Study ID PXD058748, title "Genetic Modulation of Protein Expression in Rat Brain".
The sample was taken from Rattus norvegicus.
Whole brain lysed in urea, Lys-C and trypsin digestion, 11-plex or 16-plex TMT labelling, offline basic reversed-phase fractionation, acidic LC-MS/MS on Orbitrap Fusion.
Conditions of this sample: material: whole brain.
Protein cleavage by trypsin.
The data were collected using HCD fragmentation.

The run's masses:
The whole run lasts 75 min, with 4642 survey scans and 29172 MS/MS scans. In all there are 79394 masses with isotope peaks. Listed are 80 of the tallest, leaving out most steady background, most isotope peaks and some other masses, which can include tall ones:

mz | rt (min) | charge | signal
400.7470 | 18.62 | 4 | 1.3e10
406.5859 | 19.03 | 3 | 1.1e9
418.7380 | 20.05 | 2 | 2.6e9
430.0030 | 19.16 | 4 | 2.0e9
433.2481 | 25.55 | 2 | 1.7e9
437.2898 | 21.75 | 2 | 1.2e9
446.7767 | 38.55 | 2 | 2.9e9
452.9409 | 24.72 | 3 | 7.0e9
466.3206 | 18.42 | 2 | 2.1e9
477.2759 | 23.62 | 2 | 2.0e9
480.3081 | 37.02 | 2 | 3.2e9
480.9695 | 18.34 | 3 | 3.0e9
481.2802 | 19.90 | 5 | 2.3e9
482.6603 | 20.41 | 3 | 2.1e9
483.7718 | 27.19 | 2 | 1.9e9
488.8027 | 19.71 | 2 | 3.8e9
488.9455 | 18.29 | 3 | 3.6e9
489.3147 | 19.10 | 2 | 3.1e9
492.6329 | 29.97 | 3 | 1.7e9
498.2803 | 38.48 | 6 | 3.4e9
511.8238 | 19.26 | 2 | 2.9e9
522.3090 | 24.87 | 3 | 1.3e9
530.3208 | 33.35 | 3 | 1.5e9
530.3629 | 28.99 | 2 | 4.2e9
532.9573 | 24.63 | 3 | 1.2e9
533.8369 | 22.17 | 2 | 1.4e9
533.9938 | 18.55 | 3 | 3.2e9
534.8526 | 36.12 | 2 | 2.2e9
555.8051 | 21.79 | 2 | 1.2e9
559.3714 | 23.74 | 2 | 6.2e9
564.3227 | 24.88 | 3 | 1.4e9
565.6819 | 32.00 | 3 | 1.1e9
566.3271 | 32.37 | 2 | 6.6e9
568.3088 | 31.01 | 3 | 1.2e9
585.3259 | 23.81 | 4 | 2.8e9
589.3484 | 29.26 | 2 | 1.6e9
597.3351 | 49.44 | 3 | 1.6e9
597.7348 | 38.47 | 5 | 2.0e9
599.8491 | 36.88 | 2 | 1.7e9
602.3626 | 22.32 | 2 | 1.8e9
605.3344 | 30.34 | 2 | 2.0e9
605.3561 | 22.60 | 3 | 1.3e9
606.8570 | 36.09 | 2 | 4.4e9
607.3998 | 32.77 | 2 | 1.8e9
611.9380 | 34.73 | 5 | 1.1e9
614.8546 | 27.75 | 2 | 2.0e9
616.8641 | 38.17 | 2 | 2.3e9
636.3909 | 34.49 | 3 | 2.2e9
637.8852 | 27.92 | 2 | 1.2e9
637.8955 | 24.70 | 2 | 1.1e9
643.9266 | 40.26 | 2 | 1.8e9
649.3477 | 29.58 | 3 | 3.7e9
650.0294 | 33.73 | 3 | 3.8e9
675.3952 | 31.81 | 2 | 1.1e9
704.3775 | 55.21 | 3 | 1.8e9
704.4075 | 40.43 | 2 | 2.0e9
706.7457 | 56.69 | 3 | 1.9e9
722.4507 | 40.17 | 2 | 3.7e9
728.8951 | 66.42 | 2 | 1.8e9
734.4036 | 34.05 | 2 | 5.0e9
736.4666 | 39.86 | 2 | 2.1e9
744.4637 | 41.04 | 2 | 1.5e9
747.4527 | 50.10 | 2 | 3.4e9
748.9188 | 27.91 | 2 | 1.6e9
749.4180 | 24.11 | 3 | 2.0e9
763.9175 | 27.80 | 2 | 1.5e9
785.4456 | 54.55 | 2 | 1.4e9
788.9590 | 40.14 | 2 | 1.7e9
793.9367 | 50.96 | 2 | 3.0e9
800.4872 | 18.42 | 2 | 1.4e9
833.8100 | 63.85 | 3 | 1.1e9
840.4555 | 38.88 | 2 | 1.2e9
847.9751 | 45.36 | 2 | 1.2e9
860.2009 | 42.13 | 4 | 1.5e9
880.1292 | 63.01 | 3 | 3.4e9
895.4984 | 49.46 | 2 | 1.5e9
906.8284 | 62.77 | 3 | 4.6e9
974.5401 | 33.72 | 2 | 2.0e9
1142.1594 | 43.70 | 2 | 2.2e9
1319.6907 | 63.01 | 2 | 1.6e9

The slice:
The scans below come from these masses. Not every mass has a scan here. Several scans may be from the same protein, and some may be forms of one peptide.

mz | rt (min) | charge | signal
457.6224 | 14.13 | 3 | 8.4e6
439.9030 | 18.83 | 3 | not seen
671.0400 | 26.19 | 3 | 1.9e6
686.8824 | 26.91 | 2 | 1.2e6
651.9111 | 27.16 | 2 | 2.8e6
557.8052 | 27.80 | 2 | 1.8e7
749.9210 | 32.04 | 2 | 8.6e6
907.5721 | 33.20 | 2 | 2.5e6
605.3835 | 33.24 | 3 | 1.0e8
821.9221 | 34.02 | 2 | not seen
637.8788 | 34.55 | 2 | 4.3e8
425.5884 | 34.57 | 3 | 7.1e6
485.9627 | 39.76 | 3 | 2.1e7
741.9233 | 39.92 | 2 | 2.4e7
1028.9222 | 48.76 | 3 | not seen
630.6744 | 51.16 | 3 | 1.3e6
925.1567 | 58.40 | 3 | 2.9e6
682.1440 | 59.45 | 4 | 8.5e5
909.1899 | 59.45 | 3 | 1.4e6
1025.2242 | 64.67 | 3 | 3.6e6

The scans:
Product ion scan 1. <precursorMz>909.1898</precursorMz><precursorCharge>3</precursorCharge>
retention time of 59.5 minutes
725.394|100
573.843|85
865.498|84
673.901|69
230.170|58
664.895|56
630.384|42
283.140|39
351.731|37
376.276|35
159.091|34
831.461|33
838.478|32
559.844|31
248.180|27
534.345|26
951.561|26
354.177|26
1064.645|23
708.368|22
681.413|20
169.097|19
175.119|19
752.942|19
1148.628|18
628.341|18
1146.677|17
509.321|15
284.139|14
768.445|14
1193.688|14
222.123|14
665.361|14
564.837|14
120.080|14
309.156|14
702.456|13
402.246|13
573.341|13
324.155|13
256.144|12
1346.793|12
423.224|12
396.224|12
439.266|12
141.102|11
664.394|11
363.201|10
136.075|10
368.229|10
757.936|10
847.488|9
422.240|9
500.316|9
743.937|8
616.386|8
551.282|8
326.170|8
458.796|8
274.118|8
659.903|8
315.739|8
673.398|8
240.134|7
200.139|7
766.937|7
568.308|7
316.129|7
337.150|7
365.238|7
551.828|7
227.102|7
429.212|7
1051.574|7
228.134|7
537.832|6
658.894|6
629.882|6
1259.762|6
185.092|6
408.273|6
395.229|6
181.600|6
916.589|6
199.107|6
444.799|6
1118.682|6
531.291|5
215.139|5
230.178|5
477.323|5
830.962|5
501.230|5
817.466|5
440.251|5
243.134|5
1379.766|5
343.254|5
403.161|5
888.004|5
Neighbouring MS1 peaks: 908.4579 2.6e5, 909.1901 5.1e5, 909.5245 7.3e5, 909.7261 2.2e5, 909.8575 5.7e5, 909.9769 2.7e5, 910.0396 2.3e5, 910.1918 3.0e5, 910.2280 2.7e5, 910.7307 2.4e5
ID: [TMT6plex]-K[TMT6plex]DLTTELSWELIIPPEVQR, 99%
Fragment matches: imm W = 159.091, y1 = 175.119, PE-CO internal = 199.107, VQ-CO internal = 200.139, LT internal = 215.139, PE internal = 227.102, VQ internal = 228.134, cleaved tag = 230.170, EL internal = 243.134, SW internal = 274.118, WE internal = 316.129, PPE internal = 324.155, PEV internal = 326.170, b2++ = 351.731, y6++ = 363.201, y3 = 402.246, SWE internal = 403.161, b3++ = 408.273, PPEV internal = 423.224, WEL internal = 429.212, b4++ = 458.796, b5-H2O++ = 500.316, b5++ = 509.321, y4 = 531.291, PPEVQ internal = 551.282, b6-H2O++ = 564.837, b6++ = 573.843, y5 = 628.341, b7++ = 630.384, b8-H2O++ = 664.895, b8++ = 673.901, b2 = 702.456, y6-NH3 = 708.368, y6 = 725.394, b9-H2O++ = 757.936, b9++ = 766.937, b10++ = 831.461, y7 = 838.478, b11++ = 888.004, b4 = 916.589, y8 = 951.561, y9 = 1064.645, a6 = 1118.682, b6 = 1146.677, y10 = 1193.688, b7 = 1259.762, b8 = 1346.793, y11 = 1379.766

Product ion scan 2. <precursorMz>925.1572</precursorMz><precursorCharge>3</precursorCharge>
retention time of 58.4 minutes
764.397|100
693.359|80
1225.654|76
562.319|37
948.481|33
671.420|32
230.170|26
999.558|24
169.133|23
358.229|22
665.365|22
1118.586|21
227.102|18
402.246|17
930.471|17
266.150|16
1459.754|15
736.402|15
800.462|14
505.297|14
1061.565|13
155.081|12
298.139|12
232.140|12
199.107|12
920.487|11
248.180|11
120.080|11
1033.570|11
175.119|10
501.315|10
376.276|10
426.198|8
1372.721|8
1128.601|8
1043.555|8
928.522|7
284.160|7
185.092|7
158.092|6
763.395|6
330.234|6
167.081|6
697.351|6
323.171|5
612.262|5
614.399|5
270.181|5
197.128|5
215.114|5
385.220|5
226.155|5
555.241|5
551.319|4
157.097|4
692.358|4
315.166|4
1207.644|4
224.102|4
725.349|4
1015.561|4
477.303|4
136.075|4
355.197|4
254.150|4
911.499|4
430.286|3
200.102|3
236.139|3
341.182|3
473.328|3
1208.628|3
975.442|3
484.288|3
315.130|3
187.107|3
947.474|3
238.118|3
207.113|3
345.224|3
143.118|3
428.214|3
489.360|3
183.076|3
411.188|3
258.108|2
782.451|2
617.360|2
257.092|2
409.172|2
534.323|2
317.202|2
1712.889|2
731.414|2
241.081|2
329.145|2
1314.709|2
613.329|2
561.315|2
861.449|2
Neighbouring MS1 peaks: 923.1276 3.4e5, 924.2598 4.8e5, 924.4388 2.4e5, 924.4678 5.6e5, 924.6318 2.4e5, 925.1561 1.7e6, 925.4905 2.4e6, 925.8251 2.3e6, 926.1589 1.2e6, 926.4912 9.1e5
ID: [TMT6plex]-QFGMAPSIGPVSFPEAQEGLVGIGR, 99%
Fragment matches: imm F = 120.080, GP internal = 155.081, VG internal = 157.097, y1-NH3 = 158.092, PS-H2O internal = 167.081, PV-CO internal = 169.133, y1 = 175.119, PS internal = 185.092, VS internal = 187.107, PV internal = 197.128, PE-CO internal = 199.107, AQ internal = 200.102, y2-NH3 = 215.114, PE internal = 227.102, cleaved tag = 230.170, y2 = 232.140, GPV internal = 254.150, QE internal = 258.108, PVS-H2O internal = 266.150, GLV internal = 270.181, PVS internal = 284.160, PEA internal = 298.139, QEG internal = 315.130, EAQ internal = 329.145, a1 = 330.234, GPVS internal = 341.182, y3 = 345.224, PSIG internal = 355.197, b1 = 358.229, y4-NH3 = 385.220, y4 = 402.246, PEAQ internal = 426.198, QEGL internal = 428.214, a2 = 477.303, y5-NH3 = 484.288, y5 = 501.315, b2 = 505.297, a3 = 534.323, PSIGPV internal = 551.319, PEAQE internal = 555.241, b3 = 562.319, PEAQEG internal = 612.262, y12++ = 613.329, y6 = 614.399, a4 = 665.365, y7 = 671.420, b4 = 693.359, a5 = 736.402, b5 = 764.397, y8-H2O = 782.451, y8 = 800.462, b6 = 861.449, y9-NH3 = 911.499, a7 = 920.487, y9 = 928.522, b7-H2O = 930.471, b7 = 948.481, y10 = 999.558, a8 = 1033.570, b8-H2O = 1043.555, b8 = 1061.565, b9 = 1118.586, y11 = 1128.601, y12-H2O = 1207.644, y24++ = 1208.628, y12 = 1225.654, b11 = 1314.709, y13 = 1372.721, y14 = 1459.754, y17 = 1712.889

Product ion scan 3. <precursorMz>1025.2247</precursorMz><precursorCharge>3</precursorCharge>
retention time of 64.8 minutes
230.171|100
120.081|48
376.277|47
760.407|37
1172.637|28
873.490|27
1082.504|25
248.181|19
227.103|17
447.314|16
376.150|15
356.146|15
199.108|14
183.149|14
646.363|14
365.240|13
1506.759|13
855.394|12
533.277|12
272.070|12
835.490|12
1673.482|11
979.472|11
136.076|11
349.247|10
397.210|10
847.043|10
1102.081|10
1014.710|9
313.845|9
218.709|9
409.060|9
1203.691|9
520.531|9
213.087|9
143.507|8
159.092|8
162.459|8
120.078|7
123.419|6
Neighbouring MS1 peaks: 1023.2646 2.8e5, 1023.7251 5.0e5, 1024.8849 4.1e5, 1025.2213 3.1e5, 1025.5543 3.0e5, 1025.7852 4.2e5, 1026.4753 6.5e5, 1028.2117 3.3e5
ID: [TMT6plex]-TDSINILADVLPEEMPATVLQSMK[TMT6plex], 90%
Fragment matches: cleaved tag = 230.171, PEE internal = 356.146, y1 = 376.277, b3 = 533.277, b4 = 646.363, b5 = 760.407, y5 = 835.490, b6 = 873.490, b9 = 1172.637, y9 = 1203.691

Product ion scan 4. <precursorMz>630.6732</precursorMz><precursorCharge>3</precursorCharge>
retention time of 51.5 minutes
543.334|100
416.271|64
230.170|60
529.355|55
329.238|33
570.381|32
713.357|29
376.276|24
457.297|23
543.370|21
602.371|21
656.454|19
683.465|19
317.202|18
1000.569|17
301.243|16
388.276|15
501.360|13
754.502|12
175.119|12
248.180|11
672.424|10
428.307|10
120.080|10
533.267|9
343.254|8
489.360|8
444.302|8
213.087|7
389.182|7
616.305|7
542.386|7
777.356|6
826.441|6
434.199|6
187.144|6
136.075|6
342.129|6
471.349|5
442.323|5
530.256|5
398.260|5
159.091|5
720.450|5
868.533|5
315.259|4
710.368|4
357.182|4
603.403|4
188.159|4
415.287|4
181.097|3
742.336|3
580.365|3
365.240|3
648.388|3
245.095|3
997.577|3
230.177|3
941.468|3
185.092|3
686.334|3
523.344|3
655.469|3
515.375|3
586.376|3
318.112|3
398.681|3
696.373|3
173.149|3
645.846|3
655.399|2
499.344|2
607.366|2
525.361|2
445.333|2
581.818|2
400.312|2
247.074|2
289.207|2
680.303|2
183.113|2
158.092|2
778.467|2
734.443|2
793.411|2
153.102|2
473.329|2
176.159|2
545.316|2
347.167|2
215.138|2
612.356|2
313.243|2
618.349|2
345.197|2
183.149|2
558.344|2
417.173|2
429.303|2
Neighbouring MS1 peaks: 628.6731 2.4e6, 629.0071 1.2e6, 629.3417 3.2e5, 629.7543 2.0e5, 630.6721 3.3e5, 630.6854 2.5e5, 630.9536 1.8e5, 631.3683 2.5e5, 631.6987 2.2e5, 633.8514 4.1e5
ID: [TMT6plex]-VQLIAMDLPM[Oxidation]VSGDR, 99%
Fragment matches: y1-NH3 = 158.092, y1 = 175.119, cleaved tag = 230.170, a1 = 301.243, AMD internal = 318.112, b1 = 329.238, y3 = 347.167, y7-CH4SO++ = 357.182, y7++ = 389.182, y4-NH3 = 417.173, a2 = 429.303, y4 = 434.199, b2 = 457.297, y5 = 533.267, a3 = 542.386, b3 = 570.381, y6-CH4SO = 616.305, a4 = 655.469, y6 = 680.303, b4 = 683.465, y7-CH4SO = 713.357, b5 = 754.502, y7 = 777.356, y8-CH4SO = 826.441, y9-CH4SO = 941.468, b7 = 1000.569

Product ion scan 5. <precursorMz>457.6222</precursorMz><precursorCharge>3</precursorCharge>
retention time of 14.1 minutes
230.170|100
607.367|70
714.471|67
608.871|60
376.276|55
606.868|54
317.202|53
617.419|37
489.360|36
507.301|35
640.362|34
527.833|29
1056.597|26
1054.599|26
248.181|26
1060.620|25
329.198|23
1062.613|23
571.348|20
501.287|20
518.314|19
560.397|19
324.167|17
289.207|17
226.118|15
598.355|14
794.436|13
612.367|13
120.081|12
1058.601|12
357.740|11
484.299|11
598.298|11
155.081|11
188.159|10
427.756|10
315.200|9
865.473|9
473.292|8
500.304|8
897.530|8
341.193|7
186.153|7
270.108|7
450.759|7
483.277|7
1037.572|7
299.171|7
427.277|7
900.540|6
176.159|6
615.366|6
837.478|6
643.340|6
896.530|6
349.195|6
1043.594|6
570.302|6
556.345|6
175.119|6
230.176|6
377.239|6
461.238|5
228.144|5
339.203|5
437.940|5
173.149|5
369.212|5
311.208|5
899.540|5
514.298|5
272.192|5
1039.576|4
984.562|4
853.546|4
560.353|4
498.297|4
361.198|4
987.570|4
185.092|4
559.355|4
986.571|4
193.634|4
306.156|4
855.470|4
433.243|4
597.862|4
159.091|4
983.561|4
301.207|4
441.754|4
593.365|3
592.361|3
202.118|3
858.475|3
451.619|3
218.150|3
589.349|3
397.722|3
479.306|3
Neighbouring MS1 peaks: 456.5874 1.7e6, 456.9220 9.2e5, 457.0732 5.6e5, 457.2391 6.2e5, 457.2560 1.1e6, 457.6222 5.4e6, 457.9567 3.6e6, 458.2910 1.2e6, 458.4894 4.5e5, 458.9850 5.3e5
ID: [TMT6plex]-SPSRPGALK[TMT6plex], 99%
Fragment matches: PGA internal = 226.118, cleaved tag = 230.170, y3-NH3++ = 272.192, a1 = 289.207, b1 = 317.202, b4++ = 329.198, PGAL internal = 339.203, PSR internal = 341.193, y5++ = 357.740, b5-NH3++ = 369.212, y1 = 376.276, b6-NH3++ = 397.722, y6-NH3++ = 427.277, b7-NH3++ = 433.243, b7++ = 441.754, precursor-H2O+++ = 451.619, a3 = 473.292, y7++ = 479.306, b3-H2O = 483.277, y2 = 489.360, b8++ = 498.297, b3 = 501.287, y8++ = 527.833, y3 = 560.397, y4 = 617.419, b4-NH3 = 640.362, y5 = 714.471, b6-NH3 = 794.436, y6-NH3 = 853.546, b7-NH3 = 865.473

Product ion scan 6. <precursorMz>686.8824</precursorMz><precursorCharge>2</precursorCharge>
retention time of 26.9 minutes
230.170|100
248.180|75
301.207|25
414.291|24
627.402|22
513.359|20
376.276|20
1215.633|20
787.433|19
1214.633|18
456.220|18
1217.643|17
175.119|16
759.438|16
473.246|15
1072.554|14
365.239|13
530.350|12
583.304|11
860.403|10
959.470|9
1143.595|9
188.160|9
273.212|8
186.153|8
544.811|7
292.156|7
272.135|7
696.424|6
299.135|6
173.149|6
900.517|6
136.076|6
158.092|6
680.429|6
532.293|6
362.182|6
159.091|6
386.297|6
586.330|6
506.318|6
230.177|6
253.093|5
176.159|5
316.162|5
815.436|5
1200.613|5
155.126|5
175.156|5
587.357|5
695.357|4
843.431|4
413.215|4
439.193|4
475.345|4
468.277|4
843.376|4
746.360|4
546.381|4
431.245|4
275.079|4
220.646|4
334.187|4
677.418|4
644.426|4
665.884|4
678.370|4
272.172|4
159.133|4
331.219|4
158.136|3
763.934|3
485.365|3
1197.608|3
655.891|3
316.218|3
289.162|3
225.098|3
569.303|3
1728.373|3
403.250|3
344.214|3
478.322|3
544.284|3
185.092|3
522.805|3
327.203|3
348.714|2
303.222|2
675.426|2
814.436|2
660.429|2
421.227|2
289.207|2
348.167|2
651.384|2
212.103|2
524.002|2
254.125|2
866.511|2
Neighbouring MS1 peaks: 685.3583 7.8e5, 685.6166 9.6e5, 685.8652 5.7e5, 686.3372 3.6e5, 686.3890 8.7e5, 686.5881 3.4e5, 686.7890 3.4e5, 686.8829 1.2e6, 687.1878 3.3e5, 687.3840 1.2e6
ID: [TMT6plex]-ALVNC[Carbamidomethyl]LPSNR, 99%
Fragment matches: y1-NH3 = 158.092, y1 = 175.119, cleaved tag = 230.170, y2-NH3 = 272.135, a1 = 273.212, y2 = 289.162, PSN internal = 299.135, b1 = 301.207, LVN internal = 327.203, a2 = 386.297, b2 = 414.291, y4-NH3 = 456.220, y4 = 473.246, a3 = 485.365, b3 = 513.359, y5-NH3 = 569.303, y5 = 586.330, b4 = 627.402, precursor-NH3++ = 678.370, y6 = 746.360, a5 = 759.438, b5 = 787.433, y7-NH3 = 843.376, y7 = 860.403, b6 = 900.517, y8 = 959.470, y9 = 1072.554

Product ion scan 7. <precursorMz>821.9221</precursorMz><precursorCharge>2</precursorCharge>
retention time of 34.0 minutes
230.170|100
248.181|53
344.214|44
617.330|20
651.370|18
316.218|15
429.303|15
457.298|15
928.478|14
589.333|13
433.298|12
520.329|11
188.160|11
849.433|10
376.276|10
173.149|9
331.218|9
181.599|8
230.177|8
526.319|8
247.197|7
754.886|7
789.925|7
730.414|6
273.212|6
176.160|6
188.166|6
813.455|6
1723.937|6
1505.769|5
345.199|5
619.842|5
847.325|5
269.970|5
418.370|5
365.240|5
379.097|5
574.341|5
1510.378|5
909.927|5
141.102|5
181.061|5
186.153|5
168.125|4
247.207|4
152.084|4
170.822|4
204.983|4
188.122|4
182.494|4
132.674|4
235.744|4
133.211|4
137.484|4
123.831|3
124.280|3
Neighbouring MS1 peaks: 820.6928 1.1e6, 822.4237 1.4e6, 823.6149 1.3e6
ID: [TMT6plex]-NIC[Carbamidomethyl]LM[Oxidation]DMSGK[TMT6plex], 99%
Fragment matches: cleaved tag = 230.170, a1 = 316.218, b1 = 344.214, y1 = 376.276, a2 = 429.303, y2 = 433.298, b2 = 457.298, y3 = 520.329, a3 = 589.333, b3 = 617.330, y4 = 651.370, b4 = 730.414, precursor-CH4SO++ = 789.925, b5-CH4SO = 813.455, y6-CH4SO = 849.433, b6-CH4SO = 928.478

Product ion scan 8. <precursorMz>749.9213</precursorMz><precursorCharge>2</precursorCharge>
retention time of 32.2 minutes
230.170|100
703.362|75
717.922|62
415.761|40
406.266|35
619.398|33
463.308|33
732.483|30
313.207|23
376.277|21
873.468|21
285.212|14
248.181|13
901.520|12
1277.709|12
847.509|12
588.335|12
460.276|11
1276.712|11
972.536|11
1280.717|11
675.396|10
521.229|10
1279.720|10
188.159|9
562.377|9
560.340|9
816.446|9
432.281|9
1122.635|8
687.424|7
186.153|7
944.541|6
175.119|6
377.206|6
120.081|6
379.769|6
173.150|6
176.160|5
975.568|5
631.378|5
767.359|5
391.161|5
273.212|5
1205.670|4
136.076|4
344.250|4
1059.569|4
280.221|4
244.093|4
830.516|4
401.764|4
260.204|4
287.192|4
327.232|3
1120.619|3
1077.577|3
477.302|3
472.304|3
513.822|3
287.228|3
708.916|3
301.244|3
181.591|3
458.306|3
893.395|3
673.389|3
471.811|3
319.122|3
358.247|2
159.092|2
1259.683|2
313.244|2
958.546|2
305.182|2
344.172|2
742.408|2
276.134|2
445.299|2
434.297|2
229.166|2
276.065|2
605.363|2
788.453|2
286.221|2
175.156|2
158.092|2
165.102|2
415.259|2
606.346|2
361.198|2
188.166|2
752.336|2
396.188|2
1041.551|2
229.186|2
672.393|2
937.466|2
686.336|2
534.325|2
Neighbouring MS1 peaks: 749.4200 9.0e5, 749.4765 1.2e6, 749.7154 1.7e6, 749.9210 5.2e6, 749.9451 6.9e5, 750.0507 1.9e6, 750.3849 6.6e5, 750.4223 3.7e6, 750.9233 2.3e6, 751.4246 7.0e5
ID: [TMT6plex]-M[Oxidation]FQDIGVSK[TMT6plex], 99%
Fragment matches: imm F = 120.081, cleaved tag = 230.170, y1 = 376.277, b1 = 377.206, y2-H2O = 445.299, b2-CH4SO = 460.276, y2 = 463.308, y3 = 562.377, b3-CH4SO = 588.335, y4 = 619.398, b4-CH4SO = 703.362, precursor-CH4SO++ = 717.922, y5 = 732.483, b4 = 767.359, b5-CH4SO = 816.446, y6 = 847.509, b6-CH4SO = 873.468, b6 = 937.466, y7-NH3 = 958.546, b7-CH4SO = 972.536, y7 = 975.568, b8-CH4SO = 1059.569, y8 = 1122.635

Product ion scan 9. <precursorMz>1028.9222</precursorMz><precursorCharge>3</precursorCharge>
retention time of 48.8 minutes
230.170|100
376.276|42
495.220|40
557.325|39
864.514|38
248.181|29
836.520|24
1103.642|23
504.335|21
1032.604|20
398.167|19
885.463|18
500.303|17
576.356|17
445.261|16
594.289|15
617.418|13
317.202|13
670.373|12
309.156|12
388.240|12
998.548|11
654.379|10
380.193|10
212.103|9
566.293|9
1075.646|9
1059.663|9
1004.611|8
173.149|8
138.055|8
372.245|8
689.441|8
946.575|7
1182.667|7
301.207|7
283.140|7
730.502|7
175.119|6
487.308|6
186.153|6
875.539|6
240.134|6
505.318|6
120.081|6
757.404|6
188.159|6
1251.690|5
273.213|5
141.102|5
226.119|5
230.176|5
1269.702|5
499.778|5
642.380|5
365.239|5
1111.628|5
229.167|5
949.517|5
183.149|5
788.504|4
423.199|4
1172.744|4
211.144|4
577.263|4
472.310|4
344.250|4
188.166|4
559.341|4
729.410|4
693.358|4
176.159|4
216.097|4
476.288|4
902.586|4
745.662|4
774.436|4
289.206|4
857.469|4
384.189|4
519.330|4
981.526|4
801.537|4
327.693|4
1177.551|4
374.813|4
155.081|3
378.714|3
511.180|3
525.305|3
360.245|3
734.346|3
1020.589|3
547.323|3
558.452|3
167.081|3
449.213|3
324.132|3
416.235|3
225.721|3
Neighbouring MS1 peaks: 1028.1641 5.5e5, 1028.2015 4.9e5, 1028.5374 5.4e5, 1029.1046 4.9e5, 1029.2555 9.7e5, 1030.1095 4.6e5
ID: [TMT6plex]-AAQGPPLPAAPPNADVVASTQTALLQK[TMT6plex], 99%
Fragment matches: cleaved tag = 230.170, PAA internal = 240.134, a1 = 273.213, QGP internal = 283.140, b1 = 301.207, PPN internal = 309.156, a2 = 344.250, b2 = 372.245, y1 = 376.276, QGPP internal = 380.193, PNAD internal = 398.167, a3 = 472.310, PPLPA internal = 476.288, y2-NH3 = 487.308, PPNAD internal = 495.220, b3 = 500.303, y2 = 504.335, PPLPAA internal = 547.323, b4 = 557.325, PPNADV internal = 594.289, y3 = 617.418, b5 = 654.379, y4 = 730.502, y5 = 801.537, a7 = 836.520, b7 = 864.514, y6 = 902.586, a9 = 1004.611, b9 = 1032.604, a10 = 1075.646, b10 = 1103.642

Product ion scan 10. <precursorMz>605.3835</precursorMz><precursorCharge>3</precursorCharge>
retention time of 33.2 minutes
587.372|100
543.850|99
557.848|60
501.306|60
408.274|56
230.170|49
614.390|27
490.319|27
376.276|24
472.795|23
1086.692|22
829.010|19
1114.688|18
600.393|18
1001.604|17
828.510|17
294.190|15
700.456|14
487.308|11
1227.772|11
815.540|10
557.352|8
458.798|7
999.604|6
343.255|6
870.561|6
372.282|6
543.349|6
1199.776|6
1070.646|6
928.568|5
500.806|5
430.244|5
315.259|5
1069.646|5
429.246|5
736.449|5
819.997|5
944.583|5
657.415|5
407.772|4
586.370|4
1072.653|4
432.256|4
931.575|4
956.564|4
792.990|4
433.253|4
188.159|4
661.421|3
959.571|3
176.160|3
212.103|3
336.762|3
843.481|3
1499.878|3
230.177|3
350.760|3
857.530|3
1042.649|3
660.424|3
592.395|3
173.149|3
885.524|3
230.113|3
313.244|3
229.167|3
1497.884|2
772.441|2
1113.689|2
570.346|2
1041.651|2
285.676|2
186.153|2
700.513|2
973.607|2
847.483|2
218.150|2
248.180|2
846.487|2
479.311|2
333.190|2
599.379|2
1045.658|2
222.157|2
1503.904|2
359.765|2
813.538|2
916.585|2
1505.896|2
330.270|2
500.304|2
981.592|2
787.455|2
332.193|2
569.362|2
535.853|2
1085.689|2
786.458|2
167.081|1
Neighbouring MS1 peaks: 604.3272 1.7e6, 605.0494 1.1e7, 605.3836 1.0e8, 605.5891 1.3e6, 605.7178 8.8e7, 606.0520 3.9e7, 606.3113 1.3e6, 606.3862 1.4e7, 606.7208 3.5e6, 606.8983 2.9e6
ID: [TMT6plex]-LK[TMT6plex]DEGLLPNK[TMT6plex], 99%
Fragment matches: PN internal = 212.103, cleaved tag = 230.170, y3-NH3++ = 285.676, y3++ = 294.190, a1 = 315.259, b1 = 343.255, b2++ = 350.760, y1 = 376.276, b3++ = 408.274, b4++ = 472.795, y2 = 490.319, y7++ = 500.304, b5++ = 501.306, b6++ = 557.848, y3-H2O = 569.362, y3-NH3 = 570.346, y3 = 587.372, precursor-H2O+++ = 599.379, b7++ = 614.390, y4 = 700.456, b2 = 700.513, y9++ = 736.449, y5 = 813.538, b3 = 815.540, y6 = 870.561, a4 = 916.585, b4 = 944.583, a5 = 973.607, y7-H2O = 981.592, y7 = 999.604, b5 = 1001.604, a6 = 1086.692, b6 = 1114.688, a7 = 1199.776, b7 = 1227.772

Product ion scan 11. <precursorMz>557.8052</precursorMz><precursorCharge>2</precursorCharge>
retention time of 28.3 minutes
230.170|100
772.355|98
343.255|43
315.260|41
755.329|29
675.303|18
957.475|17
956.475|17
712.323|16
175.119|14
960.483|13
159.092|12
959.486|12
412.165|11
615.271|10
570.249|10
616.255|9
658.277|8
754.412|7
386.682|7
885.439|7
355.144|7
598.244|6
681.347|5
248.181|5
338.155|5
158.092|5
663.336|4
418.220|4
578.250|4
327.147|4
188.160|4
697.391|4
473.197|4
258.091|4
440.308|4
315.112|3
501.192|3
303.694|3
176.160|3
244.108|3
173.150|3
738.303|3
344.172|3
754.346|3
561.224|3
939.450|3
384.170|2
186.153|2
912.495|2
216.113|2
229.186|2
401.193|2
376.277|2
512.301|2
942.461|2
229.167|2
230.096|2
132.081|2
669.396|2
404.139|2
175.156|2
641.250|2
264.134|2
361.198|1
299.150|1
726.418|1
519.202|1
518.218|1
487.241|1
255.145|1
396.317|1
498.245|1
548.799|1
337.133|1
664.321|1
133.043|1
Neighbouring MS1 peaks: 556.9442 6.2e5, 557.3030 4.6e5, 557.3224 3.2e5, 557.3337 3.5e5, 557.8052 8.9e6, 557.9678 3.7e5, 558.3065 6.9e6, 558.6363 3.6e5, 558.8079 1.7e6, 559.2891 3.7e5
ID: [TMT6plex]-IPPC[Carbamidomethyl]GWR, 99%
Fragment matches: imm C(cam) = 133.043, y1-NH3 = 158.092, imm W = 159.092, y1 = 175.119, GW-CO internal = 216.113, PC[Carbamidomethyl]-CO internal = 230.096, cleaved tag = 230.170, GW internal = 244.108, PC[Carbamidomethyl] internal = 258.091, PC[Carbamidomethyl]G internal = 315.112, a1 = 315.260, y5++ = 338.155, b1 = 343.255, y2-NH3 = 344.172, PPC[Carbamidomethyl] internal = 355.144, y2 = 361.198, y6++ = 386.682, y3-NH3 = 401.193, C[Carbamidomethyl]GW internal = 404.139, PPC[Carbamidomethyl]G internal = 412.165, y3 = 418.220, b2 = 440.308, PC[Carbamidomethyl]GW internal = 501.192, precursor-H2O++ = 548.799, y4-NH3 = 561.224, y4 = 578.250, PPC[Carbamidomethyl]GW internal = 598.244, y5-NH3 = 658.277, a4 = 669.396, y5 = 675.303, b4 = 697.391, a5 = 726.418, b5 = 754.412, y6-NH3 = 755.329, y6 = 772.355

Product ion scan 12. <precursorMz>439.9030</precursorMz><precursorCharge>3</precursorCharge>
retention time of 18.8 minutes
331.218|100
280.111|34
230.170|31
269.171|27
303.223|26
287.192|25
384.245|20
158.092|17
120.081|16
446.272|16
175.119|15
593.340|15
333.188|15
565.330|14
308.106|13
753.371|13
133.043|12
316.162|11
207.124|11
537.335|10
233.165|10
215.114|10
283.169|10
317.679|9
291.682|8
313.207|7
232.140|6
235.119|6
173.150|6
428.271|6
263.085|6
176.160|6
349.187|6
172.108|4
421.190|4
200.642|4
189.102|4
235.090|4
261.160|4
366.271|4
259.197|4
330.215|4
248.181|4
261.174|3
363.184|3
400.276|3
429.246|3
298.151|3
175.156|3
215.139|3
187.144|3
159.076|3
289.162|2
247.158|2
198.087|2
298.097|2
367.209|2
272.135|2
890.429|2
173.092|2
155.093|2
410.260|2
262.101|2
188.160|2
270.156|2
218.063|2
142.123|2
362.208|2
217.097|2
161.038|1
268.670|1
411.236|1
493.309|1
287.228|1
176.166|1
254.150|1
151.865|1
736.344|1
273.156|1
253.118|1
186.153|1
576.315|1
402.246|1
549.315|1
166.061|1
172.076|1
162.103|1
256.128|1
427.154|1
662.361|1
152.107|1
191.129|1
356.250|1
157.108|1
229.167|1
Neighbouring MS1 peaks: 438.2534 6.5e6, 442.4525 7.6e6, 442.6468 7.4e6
ID: [TMT6plex]-TPHC[Carbamidomethyl]FLTGR, 99%
Fragment matches: imm F = 120.081, imm C(cam) = 133.043, y1-H2O = 157.108, y1-NH3 = 158.092, TG internal = 159.076, y1 = 175.119, LT-CO internal = 187.144, PH-CO internal = 207.124, y2-NH3 = 215.114, LT internal = 215.139, cleaved tag = 230.170, y2 = 232.140, FL-CO internal = 233.165, PH internal = 235.119, FL internal = 261.160, C[Carbamidomethyl]F-CO internal = 280.111, b3++ = 283.169, HC[Carbamidomethyl] internal = 298.097, a1 = 303.223, C[Carbamidomethyl]F internal = 308.106, y3-NH3 = 316.162, b1 = 331.218, y3 = 333.188, FLT internal = 362.208, b4++ = 363.184, a2 = 400.276, b2-H2O = 410.260, C[Carbamidomethyl]FL internal = 421.190, b2 = 428.271, y4-NH3 = 429.246, y4 = 446.272, a3 = 537.335, b3 = 565.330, y5-NH3 = 576.315, y5 = 593.340, y6-NH3 = 736.344, y6 = 753.371, y7 = 890.429

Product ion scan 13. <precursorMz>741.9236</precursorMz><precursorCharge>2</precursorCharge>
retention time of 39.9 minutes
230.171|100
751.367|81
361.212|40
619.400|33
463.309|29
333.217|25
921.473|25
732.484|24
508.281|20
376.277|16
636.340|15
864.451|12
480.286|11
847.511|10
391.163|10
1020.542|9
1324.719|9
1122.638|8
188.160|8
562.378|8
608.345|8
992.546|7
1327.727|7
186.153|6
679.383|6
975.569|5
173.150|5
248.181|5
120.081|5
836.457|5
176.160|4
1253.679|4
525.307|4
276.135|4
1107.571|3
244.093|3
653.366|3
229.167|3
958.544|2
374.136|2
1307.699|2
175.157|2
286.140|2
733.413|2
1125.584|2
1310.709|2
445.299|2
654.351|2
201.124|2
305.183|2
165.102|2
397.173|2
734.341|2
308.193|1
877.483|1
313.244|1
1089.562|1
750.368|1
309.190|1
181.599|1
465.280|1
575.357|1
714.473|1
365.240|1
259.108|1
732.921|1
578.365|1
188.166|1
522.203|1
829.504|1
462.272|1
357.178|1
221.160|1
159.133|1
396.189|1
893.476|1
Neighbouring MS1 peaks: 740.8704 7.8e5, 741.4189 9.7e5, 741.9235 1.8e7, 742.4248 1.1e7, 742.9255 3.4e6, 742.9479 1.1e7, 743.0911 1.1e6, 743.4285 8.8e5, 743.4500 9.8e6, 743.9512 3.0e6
Against scan 8, the neutral mass is about 16.00 Da lighter. Recurring here: that scan's y1, y2, y3, y4, y5, y6, y7 and y8. Moved by the same mass: scan 8's b1 to 361.212, b4 to 751.367, b6 to 921.473.
ID: [TMT6plex]-MFQDIGVSK[TMT6plex], 99%
Fragment matches: imm F = 120.081, cleaved tag = 230.171, QD internal = 244.093, FQ internal = 276.135, DIG internal = 286.140, a1 = 333.217, QDI internal = 357.178, b1 = 361.212, y1 = 376.277, FQD internal = 391.163, y2-H2O = 445.299, y2 = 463.309, a2 = 480.286, b2 = 508.281, y3 = 562.378, a3 = 608.345, y4 = 619.400, b3 = 636.340, y5-H2O = 714.473, y5 = 732.484, precursor-H2O++ = 732.921, precursor-NH3++ = 733.413, b4-NH3 = 734.341, b4 = 751.367, y6-H2O = 829.504, a5 = 836.457, y6 = 847.511, b5 = 864.451, a6 = 893.476, b6 = 921.473, y7-NH3 = 958.544, y7 = 975.569, a7 = 992.546, b7 = 1020.542, b8-H2O = 1089.562, b8 = 1107.571, y8 = 1122.638

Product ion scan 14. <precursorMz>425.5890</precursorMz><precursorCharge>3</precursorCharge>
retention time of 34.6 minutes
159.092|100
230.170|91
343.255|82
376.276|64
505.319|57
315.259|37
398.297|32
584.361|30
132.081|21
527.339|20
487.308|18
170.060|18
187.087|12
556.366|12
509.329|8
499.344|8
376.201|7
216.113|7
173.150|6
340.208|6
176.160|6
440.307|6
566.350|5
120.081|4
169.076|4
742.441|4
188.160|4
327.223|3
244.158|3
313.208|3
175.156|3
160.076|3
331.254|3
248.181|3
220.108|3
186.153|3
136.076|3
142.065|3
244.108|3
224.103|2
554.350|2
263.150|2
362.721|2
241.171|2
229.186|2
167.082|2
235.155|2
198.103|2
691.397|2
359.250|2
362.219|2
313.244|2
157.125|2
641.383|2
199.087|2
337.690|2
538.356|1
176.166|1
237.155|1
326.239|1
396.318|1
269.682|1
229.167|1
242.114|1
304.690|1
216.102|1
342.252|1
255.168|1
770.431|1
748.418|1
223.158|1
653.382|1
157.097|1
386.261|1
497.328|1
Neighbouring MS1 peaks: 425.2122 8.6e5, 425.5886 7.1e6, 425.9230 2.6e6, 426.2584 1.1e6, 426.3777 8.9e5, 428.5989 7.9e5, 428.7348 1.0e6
ID: [TMT6plex]-LPSGWEK[TMT6plex], 99%
Fragment matches: imm W = 159.092, GW-CO internal = 216.113, PSG-H2O internal = 224.103, cleaved tag = 230.170, PSG internal = 242.114, GW internal = 244.108, y2-H2O++ = 244.158, a1 = 315.259, y3-NH3++ = 337.690, b1 = 343.255, y1-NH3 = 359.250, y1 = 376.276, b2 = 440.307, y2-H2O = 487.308, a3 = 499.344, y2 = 505.319, b3-H2O = 509.329, b3 = 527.339, a4 = 556.366, b4-H2O = 566.350, b4 = 584.361, y3 = 691.397, y4 = 748.418

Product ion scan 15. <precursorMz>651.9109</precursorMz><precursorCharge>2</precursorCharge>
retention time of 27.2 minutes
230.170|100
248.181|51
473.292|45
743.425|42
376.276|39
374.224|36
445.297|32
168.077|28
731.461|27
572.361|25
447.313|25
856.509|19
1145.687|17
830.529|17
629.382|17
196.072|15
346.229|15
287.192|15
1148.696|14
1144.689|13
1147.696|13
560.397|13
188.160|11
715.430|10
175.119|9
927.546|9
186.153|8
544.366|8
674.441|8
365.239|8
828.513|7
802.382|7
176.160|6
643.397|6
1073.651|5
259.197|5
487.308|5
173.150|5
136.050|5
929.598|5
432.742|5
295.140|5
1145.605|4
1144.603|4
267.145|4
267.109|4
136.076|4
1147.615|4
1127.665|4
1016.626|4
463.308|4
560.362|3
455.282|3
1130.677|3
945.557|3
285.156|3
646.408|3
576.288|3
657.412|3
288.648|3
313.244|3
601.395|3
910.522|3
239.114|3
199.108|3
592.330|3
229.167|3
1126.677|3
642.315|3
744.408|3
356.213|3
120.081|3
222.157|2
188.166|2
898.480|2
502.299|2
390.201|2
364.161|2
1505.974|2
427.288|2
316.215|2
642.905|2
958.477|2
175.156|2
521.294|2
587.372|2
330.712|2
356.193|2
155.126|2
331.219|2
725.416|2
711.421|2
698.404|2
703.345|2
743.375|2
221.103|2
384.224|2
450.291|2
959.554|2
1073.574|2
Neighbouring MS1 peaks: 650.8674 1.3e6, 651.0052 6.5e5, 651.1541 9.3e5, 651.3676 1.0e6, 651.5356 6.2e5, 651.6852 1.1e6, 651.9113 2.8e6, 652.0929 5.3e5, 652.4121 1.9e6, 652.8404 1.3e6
ID: [TMT6plex]-GSVVGNLAK[TMT6plex], 99%
Fragment matches: cleaved tag = 230.170, a1 = 259.197, GNL internal = 285.156, b1 = 287.192, a2 = 346.229, GNLA internal = 356.193, b2-H2O = 356.213, b2 = 374.224, y1 = 376.276, VGNL internal = 384.224, a3 = 445.297, y2 = 447.313, b3-H2O = 455.282, b3 = 473.292, a4 = 544.366, y3 = 560.397, b4 = 572.361, b5 = 629.382, precursor-H2O++ = 642.905, precursor-NH3++ = 643.397, y4-NH3 = 657.412, y4 = 674.441, a6 = 715.430, b6-H2O = 725.416, y5 = 731.461, b6 = 743.425, a7 = 828.513, y6 = 830.529, b7 = 856.509, b8-NH3 = 910.522, b8 = 927.546, y7 = 929.598, y8 = 1016.626

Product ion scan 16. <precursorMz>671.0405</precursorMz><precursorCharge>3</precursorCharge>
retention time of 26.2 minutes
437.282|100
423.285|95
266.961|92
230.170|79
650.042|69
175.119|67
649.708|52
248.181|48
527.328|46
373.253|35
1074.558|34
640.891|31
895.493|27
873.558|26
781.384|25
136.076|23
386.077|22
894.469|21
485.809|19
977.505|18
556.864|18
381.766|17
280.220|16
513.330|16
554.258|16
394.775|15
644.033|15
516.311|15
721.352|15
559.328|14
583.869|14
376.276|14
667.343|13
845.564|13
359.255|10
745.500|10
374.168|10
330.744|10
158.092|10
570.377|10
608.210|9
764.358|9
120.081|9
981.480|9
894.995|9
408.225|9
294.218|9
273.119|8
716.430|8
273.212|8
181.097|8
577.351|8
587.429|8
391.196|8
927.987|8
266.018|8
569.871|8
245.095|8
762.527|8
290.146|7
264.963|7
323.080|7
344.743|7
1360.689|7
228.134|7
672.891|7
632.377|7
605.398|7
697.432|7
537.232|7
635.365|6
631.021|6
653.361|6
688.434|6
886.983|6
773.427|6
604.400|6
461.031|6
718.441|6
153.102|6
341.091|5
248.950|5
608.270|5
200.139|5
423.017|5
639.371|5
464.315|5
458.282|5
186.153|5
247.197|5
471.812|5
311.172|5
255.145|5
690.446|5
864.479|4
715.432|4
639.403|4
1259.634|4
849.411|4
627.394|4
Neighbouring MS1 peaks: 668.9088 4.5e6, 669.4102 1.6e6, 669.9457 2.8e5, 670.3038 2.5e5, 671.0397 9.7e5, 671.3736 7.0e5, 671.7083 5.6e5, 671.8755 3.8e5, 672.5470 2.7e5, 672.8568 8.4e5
ID: [TMT6plex]-K[TMT6plex]TGQPM[Oxidation]INLYTDR, 99%
Fragment matches: imm Y = 136.076, y1-NH3 = 158.092, y1 = 175.119, cleaved tag = 230.170, y2-NH3 = 273.119, y2 = 290.146, b1++ = 294.218, b2++ = 344.743, b3++ = 373.253, y3-NH3 = 374.168, y3 = 391.196, b4++ = 437.282, b5++ = 485.809, y4-NH3 = 537.232, y4 = 554.258, b6++ = 559.328, b1 = 587.429, precursor-CH4SO+++ = 649.708, precursor-CH4SO+++ iso1 = 650.042, y5 = 667.343, b8++ = 672.891, b3 = 745.500, y6-NH3 = 764.358, y6 = 781.384, a4 = 845.564, b4 = 873.558, y7 = 894.469, y8-CH4SO = 977.505, y9-CH4SO = 1074.558, y11-CH4SO = 1259.634, y12-CH4SO = 1360.689

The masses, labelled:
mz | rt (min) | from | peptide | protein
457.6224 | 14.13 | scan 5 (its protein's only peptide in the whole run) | [TMT6plex]-SPSRPGALK[TMT6plex] | Wdr6 (rests on one peptide)
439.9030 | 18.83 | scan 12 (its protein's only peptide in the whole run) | [TMT6plex]-TPHC[Carbamidomethyl]FLTGR | Asrgl1 (rests on one peptide)
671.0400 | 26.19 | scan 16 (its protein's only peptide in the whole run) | [TMT6plex]-K[TMT6plex]TGQPM[Oxidation]INLYTDR | Fus (rests on one peptide)
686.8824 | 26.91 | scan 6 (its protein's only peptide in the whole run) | [TMT6plex]-ALVNC[Carbamidomethyl]LPSNR | Lrrc45 (rests on one peptide)
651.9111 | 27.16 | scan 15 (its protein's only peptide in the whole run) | [TMT6plex]-GSVVGNLAK[TMT6plex] | Pcdhgc5 (rests on one peptide)
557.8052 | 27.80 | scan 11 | [TMT6plex]-IPPC[Carbamidomethyl]GWR | Usp5
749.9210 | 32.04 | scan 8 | [TMT6plex]-M[Oxidation]FQDIGVSK[TMT6plex] | Cul1
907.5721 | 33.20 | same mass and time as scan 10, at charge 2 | [TMT6plex]-LK[TMT6plex]DEGLLPNK[TMT6plex] | Lcmt1
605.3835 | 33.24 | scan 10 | [TMT6plex]-LK[TMT6plex]DEGLLPNK[TMT6plex] | Lcmt1
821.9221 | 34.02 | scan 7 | [TMT6plex]-NIC[Carbamidomethyl]LM[Oxidation]DMSGK[TMT6plex] | Rpa1
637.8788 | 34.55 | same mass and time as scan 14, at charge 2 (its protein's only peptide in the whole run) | [TMT6plex]-LPSGWEK[TMT6plex] | Pin1 (rests on one peptide)
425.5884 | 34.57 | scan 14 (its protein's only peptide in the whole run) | [TMT6plex]-LPSGWEK[TMT6plex] | Pin1 (rests on one peptide)
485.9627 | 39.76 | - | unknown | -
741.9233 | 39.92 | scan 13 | [TMT6plex]-MFQDIGVSK[TMT6plex] | Cul1
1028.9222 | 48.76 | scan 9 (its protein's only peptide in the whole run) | [TMT6plex]-AAQGPPLPAAPPNADVVASTQTALLQK[TMT6plex] | Znrd2 (rests on one peptide)
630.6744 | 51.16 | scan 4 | [TMT6plex]-VQLIAMDLPM[Oxidation]VSGDR | Scn2a (or a close relative)
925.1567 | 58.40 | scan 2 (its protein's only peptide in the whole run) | [TMT6plex]-QFGMAPSIGPVSFPEAQEGLVGIGR | Spg7 (rests on one peptide)
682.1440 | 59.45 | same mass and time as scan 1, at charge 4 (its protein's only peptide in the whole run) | [TMT6plex]-K[TMT6plex]DLTTELSWELIIPPEVQR | Emc1 (rests on one peptide)
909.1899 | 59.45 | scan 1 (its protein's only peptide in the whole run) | [TMT6plex]-K[TMT6plex]DLTTELSWELIIPPEVQR | Emc1 (rests on one peptide)
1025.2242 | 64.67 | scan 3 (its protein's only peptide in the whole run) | [TMT6plex]-TDSINILADVLPEEMPATVLQSMK[TMT6plex] | Strip2 (rests on one peptide)